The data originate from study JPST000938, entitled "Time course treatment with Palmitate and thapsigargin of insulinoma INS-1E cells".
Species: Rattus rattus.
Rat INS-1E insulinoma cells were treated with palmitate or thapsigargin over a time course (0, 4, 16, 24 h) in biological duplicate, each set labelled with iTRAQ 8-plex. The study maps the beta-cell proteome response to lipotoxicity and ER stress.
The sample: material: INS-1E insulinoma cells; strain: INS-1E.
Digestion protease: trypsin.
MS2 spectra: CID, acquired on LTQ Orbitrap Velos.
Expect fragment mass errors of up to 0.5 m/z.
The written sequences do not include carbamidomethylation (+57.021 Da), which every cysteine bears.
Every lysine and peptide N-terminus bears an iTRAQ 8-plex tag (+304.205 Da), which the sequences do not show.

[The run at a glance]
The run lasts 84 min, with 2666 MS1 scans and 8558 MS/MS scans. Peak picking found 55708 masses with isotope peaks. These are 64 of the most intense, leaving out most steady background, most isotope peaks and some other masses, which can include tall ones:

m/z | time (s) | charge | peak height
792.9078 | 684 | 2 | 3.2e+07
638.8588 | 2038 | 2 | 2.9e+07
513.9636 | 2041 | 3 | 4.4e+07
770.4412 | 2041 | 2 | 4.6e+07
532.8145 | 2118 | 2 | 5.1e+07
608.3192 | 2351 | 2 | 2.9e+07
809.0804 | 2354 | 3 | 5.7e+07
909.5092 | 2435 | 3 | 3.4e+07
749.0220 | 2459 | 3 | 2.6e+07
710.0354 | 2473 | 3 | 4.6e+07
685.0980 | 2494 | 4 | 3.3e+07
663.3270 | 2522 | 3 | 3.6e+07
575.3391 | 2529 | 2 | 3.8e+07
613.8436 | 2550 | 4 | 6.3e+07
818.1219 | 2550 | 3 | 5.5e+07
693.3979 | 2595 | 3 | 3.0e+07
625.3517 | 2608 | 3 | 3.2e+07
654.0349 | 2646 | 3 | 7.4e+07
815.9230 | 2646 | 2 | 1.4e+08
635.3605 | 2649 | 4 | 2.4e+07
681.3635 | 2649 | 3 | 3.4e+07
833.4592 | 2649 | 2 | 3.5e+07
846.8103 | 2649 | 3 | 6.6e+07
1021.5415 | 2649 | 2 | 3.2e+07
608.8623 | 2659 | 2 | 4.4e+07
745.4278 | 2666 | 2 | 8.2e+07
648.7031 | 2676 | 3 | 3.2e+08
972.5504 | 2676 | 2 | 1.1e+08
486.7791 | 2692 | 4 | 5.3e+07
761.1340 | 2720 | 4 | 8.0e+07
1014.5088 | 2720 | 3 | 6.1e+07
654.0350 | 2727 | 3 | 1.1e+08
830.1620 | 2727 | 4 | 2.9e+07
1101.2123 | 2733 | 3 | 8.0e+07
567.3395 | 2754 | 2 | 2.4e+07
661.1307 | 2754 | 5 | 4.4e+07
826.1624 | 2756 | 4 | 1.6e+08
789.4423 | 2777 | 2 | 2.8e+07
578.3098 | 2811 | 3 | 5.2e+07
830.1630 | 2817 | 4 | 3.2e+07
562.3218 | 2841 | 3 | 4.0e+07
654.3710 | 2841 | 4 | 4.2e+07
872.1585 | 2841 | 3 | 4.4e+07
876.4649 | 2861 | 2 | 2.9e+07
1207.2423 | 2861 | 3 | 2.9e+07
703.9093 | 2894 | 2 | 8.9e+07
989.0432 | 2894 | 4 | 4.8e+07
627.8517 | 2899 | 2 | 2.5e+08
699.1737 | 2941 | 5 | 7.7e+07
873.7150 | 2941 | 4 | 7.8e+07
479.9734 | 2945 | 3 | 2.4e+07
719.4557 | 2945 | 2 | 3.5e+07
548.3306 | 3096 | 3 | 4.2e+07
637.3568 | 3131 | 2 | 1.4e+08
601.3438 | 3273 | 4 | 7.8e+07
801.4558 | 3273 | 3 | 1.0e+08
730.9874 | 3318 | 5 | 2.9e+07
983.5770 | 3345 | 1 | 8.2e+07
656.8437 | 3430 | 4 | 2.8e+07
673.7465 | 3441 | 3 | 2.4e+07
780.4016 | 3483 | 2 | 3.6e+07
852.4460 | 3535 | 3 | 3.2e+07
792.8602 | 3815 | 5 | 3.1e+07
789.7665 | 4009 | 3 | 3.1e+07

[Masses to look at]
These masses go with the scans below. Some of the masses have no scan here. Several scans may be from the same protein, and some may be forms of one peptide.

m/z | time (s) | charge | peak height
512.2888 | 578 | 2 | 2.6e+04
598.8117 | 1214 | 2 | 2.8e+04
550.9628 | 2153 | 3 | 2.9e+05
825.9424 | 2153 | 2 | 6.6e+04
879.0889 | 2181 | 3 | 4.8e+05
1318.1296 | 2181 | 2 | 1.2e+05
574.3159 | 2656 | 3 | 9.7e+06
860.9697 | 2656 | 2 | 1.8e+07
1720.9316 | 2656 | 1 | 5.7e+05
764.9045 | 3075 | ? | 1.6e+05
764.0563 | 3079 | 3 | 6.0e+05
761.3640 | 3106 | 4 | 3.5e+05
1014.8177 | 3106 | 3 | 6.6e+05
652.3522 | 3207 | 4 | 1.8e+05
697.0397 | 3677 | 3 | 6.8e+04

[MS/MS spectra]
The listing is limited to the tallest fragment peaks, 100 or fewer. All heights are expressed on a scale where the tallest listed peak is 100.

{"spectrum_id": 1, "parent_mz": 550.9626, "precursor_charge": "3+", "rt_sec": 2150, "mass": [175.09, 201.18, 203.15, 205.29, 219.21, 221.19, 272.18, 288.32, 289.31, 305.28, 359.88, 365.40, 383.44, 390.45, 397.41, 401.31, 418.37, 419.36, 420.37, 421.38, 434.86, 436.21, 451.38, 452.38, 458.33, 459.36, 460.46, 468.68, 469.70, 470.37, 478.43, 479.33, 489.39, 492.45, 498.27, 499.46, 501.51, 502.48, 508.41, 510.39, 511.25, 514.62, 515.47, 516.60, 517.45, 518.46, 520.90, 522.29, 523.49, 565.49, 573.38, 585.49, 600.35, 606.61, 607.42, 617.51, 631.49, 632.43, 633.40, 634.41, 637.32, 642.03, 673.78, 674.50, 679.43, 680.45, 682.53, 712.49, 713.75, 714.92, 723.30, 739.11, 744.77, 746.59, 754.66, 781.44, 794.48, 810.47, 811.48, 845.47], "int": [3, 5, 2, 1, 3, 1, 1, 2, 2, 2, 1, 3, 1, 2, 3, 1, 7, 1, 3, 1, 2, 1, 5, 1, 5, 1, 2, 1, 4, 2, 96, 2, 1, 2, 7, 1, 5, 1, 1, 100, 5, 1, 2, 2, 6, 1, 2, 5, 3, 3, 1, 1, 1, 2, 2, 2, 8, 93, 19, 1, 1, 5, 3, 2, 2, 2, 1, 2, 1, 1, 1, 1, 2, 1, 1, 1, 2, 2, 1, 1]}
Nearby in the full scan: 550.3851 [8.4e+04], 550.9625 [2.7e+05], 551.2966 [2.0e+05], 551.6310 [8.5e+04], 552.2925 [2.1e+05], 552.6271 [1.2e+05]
Matched peaks:
175.09,y1
397.41,y6^2
418.37,b1
419.36,b1 iso1
510.39,y8^2
517.45,b2
518.46,b2 iso1
522.29,y4
565.49,b7^2
632.43,b3
633.40,b3 iso1
Best hit: LVDPERDM[Oxidation]SLR
Match confidence: secure, 98%
Source protein: Caprin-1 (Caprin1, Q5M9G3, Rattus norvegicus)

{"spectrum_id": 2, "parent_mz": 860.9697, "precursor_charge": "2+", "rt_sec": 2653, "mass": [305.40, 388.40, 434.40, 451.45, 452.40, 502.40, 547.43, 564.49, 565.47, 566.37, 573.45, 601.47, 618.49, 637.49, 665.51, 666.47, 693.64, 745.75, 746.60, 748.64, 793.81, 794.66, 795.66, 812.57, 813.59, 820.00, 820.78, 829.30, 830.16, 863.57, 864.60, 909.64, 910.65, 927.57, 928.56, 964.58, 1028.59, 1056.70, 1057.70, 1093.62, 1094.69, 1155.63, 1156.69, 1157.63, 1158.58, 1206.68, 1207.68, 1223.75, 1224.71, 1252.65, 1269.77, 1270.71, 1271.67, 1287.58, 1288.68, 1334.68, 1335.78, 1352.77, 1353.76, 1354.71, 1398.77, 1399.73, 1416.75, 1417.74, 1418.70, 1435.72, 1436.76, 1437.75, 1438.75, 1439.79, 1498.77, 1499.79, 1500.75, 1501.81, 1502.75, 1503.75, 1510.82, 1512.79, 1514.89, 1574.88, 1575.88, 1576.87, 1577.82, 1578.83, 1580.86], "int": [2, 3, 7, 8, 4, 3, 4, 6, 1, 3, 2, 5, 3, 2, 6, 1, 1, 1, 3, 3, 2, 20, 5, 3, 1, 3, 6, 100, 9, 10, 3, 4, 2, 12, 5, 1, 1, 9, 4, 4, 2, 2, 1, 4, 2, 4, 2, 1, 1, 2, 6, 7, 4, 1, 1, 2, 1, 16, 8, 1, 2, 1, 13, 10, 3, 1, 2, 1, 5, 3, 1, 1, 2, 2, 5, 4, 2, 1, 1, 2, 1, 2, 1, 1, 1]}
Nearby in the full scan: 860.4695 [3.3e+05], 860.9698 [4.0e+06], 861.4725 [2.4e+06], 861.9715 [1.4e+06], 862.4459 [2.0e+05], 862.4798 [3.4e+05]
Matched peaks:
434.40,y1-NH3
451.45,y1
547.43,y2-NH3
564.49,y2
565.47,y2 iso1
566.37,b2
665.51,b3
666.47,b3 iso1
794.66,y4
795.66,y4 iso1
812.57,b4
813.59,b4 iso1
927.57,b5
928.56,b5 iso1
1028.59,b6
1056.70,y6
1057.70,y6 iso1
1155.63,y7
1156.69,y7 iso1
1157.63,b7
1158.58,b7 iso1
1269.77,y8
1270.71,b8
1271.67,b8 iso1
Best hit: M[Oxidation]NVFDTELK
Match confidence: secure, 99%
Source protein: Sarcoplasmic/endoplasmic reticulum calcium ATPase 2 (Atp2a2, P11507, Rattus norvegicus)

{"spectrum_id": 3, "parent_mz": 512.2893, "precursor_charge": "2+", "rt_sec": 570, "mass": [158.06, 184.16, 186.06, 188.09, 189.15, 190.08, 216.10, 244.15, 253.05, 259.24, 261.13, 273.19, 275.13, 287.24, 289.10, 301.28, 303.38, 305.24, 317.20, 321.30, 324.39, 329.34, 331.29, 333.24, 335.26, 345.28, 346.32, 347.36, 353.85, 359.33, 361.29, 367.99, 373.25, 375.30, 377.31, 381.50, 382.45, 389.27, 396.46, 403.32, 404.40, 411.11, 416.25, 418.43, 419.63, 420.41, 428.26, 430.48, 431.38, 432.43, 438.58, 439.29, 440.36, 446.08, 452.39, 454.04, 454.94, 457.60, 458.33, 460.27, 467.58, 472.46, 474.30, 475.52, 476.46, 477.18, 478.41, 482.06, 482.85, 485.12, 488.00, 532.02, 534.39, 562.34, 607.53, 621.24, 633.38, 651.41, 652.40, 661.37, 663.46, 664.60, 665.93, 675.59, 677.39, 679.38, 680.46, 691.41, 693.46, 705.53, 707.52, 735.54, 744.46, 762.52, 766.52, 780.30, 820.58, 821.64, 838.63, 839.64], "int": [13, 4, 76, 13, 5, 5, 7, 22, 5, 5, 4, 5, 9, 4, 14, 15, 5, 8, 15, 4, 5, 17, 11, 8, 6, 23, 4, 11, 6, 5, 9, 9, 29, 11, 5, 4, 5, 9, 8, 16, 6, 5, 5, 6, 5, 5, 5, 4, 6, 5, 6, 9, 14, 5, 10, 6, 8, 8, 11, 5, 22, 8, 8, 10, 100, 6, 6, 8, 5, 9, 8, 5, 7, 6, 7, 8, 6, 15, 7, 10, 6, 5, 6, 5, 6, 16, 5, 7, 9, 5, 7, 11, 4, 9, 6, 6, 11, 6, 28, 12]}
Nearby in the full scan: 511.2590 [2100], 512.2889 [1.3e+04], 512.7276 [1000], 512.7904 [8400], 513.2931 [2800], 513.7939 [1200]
Matched peaks: no assignments
Best hit: unassigned

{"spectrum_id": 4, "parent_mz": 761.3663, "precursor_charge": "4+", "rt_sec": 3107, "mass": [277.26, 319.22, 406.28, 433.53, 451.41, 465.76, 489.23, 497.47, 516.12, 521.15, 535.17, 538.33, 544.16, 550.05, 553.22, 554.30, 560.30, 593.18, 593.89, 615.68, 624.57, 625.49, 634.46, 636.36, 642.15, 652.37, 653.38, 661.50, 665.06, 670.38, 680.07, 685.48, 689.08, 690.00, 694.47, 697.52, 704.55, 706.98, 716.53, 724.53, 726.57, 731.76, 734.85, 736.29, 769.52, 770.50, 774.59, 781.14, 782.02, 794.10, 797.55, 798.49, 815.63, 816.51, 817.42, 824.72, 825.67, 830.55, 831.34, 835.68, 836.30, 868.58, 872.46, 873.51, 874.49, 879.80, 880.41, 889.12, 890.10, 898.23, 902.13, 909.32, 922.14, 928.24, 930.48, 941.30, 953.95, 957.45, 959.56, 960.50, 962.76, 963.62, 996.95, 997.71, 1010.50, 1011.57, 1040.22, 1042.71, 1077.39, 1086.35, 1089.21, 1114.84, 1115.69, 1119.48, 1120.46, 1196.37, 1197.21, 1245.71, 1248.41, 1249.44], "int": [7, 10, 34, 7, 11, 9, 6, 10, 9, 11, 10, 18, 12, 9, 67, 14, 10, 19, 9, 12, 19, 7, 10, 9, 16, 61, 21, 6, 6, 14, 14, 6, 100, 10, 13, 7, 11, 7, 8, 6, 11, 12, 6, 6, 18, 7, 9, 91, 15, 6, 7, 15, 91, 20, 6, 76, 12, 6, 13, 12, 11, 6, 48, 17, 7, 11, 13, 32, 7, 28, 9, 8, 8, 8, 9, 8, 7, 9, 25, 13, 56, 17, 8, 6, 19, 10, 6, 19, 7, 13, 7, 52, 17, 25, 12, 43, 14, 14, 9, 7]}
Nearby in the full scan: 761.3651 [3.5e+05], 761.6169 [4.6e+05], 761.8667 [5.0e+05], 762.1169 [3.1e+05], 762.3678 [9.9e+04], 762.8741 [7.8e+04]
Matched peaks:
277.26,y5^2
319.22,y3
406.28,y4
553.22,y5
554.30,y5 iso1
560.30,y10^2 or b8^2
624.57,b9^2
652.37,y6
653.38,y6 iso1
689.08,b10^2
781.14,b12^2
815.63,b13-H2O^2 or y7
824.72,b13^2
872.46,y8
873.51,y8 iso1
889.12,b14-H2O^2
898.23,b14^2
959.56,y9
960.50,y9 iso1
962.76,b15^2
1042.71,b16^2
1086.35,b17^2
1114.84,b18^2
1119.48,y10
1120.46,y10 iso1
1196.37,b19^2
1245.71,b20^2
Best hit: RGEIGLTSEEIASFECSGYVM[Oxidation]SGSR
Match confidence: secure, 99%
Source protein: NF-kappa-B-activating protein (Nkap, Q4V7C9, Rattus norvegicus)

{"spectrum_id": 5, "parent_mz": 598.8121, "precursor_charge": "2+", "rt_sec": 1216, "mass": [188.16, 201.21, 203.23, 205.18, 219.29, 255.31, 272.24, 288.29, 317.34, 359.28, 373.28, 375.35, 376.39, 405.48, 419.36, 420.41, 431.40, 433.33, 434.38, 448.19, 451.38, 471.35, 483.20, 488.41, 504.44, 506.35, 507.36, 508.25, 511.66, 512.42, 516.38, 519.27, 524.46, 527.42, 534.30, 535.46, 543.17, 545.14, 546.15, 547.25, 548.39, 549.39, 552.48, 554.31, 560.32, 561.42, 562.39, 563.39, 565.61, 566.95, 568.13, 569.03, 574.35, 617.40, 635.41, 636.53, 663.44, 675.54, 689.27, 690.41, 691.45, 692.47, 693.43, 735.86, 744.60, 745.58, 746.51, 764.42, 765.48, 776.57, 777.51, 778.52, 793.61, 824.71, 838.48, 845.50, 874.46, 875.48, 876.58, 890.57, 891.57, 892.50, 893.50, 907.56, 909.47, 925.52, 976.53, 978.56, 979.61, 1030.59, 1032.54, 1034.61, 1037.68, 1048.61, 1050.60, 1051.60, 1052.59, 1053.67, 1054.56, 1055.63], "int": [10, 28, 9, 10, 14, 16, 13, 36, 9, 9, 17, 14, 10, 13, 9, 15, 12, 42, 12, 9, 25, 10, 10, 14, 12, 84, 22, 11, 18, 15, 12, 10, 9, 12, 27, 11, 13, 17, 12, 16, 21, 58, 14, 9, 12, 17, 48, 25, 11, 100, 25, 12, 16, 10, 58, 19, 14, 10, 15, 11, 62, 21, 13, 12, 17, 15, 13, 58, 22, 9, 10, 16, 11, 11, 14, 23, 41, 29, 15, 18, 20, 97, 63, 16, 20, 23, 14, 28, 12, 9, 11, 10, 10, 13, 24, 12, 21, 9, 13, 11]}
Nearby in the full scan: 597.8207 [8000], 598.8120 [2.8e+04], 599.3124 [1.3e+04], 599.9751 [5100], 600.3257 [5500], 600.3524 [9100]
Matched peaks:
272.24,y2
359.28,y3
433.33,b1
434.38,b1 iso1
506.35,y4
507.36,y4 iso1
534.30,a2
562.39,b2
617.40,y5-H2O
635.41,y5
636.53,y5 iso1
663.44,a3
691.45,b3
692.47,b3 iso1
764.42,y6
765.48,y6 iso1
838.48,b4
907.56,b5-H2O
925.52,b5
Best hit: QEEFSPR
Match confidence: favoured, 70%
Source protein: Nuclear receptor co-repressor 1 (Ncor1, A0ABK0M011, Rattus norvegicus), if the peptide is right

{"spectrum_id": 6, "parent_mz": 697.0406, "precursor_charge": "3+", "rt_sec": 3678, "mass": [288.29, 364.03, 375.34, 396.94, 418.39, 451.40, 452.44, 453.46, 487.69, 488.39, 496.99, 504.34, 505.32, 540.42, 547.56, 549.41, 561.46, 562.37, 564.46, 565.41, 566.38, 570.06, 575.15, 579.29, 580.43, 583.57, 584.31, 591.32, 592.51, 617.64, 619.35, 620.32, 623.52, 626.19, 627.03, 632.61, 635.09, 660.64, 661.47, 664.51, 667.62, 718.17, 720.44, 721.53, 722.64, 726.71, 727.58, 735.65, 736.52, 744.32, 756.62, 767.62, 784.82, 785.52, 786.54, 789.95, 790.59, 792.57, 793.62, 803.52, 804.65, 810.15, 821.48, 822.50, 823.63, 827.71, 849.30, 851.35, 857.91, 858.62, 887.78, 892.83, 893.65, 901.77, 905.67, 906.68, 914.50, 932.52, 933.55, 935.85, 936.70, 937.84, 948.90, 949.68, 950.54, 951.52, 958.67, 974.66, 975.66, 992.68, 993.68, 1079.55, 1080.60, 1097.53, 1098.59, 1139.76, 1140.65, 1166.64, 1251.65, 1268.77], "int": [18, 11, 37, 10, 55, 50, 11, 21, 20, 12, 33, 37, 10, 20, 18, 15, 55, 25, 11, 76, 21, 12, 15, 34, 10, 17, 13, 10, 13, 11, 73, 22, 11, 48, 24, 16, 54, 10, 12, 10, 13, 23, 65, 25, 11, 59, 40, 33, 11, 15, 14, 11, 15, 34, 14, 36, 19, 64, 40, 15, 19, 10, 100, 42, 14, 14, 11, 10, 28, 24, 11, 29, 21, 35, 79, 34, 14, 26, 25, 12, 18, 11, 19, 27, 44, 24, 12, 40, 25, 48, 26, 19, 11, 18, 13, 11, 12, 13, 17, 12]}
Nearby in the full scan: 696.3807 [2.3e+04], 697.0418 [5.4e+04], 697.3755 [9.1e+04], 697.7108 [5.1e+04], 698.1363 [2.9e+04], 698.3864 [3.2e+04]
Matched peaks:
288.29,y2
375.34,y3
418.39,b1
504.34,y4
505.32,y4 iso1
549.41,y9^2
561.46,b8-H2O^2
565.41,b2
566.38,b2 iso1
619.35,y5
620.32,y5 iso1
635.09,b9^2
720.44,y6
721.53,y6 iso1
735.65,b4 or b11^2
792.57,b5
821.48,y7
822.50,y7 iso1
901.77,b14^2
905.67,b6
906.68,b6 iso1
950.54,y8
951.52,y8 iso1
974.66,b7-H2O
975.66,b7-H2O iso1
992.68,b7
993.68,b7 iso1
1097.53,y9
1098.59,y9 iso1
1139.76,b8
1268.77,b9
Best hit: LFIGGLSFETTDESLR
Match confidence: secure, 99%
Source protein: Heterogeneous nuclear ribonucleoprotein A1 (Hnrnpa1, A6KD00, Rattus norvegicus)

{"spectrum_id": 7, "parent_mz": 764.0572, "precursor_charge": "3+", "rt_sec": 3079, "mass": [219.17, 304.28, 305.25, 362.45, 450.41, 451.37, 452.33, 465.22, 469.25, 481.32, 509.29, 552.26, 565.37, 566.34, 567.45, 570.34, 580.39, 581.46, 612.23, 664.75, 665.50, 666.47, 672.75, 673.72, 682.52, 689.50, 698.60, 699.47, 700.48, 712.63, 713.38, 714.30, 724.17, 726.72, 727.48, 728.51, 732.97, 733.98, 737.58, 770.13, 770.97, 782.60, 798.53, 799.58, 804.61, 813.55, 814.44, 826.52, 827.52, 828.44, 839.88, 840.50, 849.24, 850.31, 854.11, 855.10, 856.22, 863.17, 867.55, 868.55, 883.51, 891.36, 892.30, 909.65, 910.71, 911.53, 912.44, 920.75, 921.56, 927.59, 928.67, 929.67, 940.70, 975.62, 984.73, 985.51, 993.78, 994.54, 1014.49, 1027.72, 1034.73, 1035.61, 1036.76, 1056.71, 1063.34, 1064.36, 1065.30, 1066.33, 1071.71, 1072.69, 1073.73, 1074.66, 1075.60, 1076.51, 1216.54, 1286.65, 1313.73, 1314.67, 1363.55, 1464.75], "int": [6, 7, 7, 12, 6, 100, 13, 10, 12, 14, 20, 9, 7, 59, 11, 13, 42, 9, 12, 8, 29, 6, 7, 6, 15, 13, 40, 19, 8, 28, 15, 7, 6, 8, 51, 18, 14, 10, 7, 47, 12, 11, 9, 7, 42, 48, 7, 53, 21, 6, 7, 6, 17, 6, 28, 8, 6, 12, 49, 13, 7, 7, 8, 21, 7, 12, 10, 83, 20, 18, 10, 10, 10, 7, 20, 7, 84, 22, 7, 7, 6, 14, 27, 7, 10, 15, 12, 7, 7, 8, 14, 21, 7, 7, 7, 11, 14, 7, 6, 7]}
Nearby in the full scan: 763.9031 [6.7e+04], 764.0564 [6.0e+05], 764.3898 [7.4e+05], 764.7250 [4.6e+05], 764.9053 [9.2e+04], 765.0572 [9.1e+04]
Matched peaks:
451.37,y1
452.33,y1 iso1
481.32,a2
509.29,b2
566.34,y2
567.45,y2 iso1
580.39,b3
581.46,b3 iso1
665.50,y3
666.47,y3 iso1
682.52,y9^2
712.63,b10^2
727.48,b4
728.51,b4 iso1
732.97,y10^2
770.13,b11^2
782.60,y11^2
798.53,a5
804.61,b12-H2O^2
813.55,b12^2
826.52,b5
827.52,b5 iso1
854.11,b13-H2O^2
863.17,b13^2
867.55,y5
868.55,y5 iso1
909.65,b6-H2O
910.71,b6-H2O iso1
911.53,b14-H2O^2
920.75,b14^2
927.59,b6
928.67,b6 iso1
1056.71,b7-H2O
1074.66,b7
1075.60,b7 iso1
1216.54,y8
1286.65,b9
1363.55,y9
1464.75,y10
Best hit: GFAFVTFDD[Dehydrated]HDSVDK
Match confidence: uncertain, 45%
Could also be: GFAFVTFD[Dehydrated]DHDSVDK [uncertain, 45%]
These differ only in where the modification sits.
Source protein: Heterogeneous nuclear ribonucleoprotein A1 (Hnrnpa1, A6KD00, Rattus norvegicus)

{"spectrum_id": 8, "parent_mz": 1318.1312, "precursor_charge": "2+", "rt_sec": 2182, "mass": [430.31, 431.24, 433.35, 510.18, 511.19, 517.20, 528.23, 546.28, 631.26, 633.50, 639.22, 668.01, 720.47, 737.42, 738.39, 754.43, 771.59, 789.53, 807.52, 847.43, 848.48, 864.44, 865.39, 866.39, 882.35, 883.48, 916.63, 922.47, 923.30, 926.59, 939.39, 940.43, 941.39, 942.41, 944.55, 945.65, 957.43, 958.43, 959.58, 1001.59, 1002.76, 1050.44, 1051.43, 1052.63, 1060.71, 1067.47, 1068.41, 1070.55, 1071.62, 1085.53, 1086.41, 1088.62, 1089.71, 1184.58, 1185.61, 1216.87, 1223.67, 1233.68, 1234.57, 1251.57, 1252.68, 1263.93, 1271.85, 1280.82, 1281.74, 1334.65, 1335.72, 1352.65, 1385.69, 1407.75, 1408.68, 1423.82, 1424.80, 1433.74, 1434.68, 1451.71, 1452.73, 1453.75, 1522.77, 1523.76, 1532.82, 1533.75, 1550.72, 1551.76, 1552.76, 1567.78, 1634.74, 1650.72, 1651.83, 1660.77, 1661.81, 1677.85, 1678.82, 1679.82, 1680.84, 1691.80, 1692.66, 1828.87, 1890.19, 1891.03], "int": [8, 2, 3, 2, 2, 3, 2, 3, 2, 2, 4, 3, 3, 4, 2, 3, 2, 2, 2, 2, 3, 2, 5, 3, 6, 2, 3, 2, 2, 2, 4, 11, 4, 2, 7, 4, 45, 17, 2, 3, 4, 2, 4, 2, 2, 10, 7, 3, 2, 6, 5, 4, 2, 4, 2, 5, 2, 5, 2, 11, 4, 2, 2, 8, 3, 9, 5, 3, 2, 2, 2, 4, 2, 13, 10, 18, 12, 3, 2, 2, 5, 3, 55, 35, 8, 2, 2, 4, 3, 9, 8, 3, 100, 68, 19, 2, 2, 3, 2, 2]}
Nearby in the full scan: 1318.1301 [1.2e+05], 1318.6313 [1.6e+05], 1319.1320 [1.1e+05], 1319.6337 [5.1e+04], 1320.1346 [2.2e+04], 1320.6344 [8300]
Matched peaks:
430.31,y4
431.24,y4 iso1
433.35,b1
517.20,y5
528.23,b2-H2O
546.28,b2
631.26,y6
720.47,b4
789.53,b5-H2O
916.63,a6
926.59,b6-H2O
939.39,y9-H2O
940.43,y9-NH3
941.39,y9-NH3 iso1
944.55,b6
945.65,b6 iso1
957.43,y9
958.43,y9 iso1
1001.59,b7
1067.47,y10-H2O
1070.55,b8-H2O
1085.53,y10
1086.41,y10 iso1
1088.62,b8
1089.71,b8 iso1
1184.58,y11
1185.61,y11 iso1
1223.67,a9
1233.68,b9-H2O
1251.57,b9
1252.68,b9 iso1
1334.65,b10-H2O
1352.65,b10
1423.82,a11
1433.74,b11-H2O
1451.71,b11
1452.73,b11 iso1
1532.82,b12-H2O
1550.72,b12
1551.76,b12 iso1
1660.77,b13-H2O
1678.82,b13
1679.82,b13 iso1
1828.87,y17
Best hit: QLSSSHGSYTVVQPNDNSPEQG
Match confidence: secure, 99%
Source protein: FERM domain-containing protein 8 (Frmd8, Q5U2R3, Rattus norvegicus)

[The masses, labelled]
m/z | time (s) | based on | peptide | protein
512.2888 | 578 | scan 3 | not assigned | -
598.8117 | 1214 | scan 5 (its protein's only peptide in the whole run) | QEEFSPR (uncertain) | Ncor1, if the peptide is right (rests on one peptide)
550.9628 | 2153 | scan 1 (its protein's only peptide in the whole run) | LVDPERDM[Oxidation]SLR | Caprin1 (rests on one peptide)
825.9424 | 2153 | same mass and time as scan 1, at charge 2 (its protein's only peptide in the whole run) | LVDPERDM[Oxidation]SLR | Caprin1 (rests on one peptide)
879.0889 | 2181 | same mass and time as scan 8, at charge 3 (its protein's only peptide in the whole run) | QLSSSHGSYTVVQPNDNSPEQG | Frmd8 (rests on one peptide)
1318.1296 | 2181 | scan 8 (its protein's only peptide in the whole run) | QLSSSHGSYTVVQPNDNSPEQG | Frmd8 (rests on one peptide)
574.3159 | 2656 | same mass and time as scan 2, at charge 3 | M[Oxidation]NVFDTELK | Atp2a2
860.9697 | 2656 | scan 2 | M[Oxidation]NVFDTELK | Atp2a2
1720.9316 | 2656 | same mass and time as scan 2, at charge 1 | M[Oxidation]NVFDTELK | Atp2a2
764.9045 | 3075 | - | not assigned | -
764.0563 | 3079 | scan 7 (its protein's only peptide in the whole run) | GFAFVTFDD[Dehydrated]HDSVDK (site uncertain) | Hnrnpa1 (rests on one peptide)
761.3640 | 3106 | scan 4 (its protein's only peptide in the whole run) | RGEIGLTSEEIASFECSGYVM[Oxidation]SGSR | Nkap (rests on one peptide)
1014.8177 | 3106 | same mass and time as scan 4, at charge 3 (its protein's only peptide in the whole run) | RGEIGLTSEEIASFECSGYVM[Oxidation]SGSR | Nkap (rests on one peptide)
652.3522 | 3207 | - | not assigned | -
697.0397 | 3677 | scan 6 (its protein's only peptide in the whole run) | LFIGGLSFETTDESLR | Hnrnpa1 (rests on one peptide)

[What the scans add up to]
- Scans 6 and 7: 2 peptides of Heterogeneous nuclear ribonucleoprotein A1 (Hnrnpa1, A6KD00, Rattus norvegicus). These scans cover residues 16-31 and 147-161 of its 373 residues.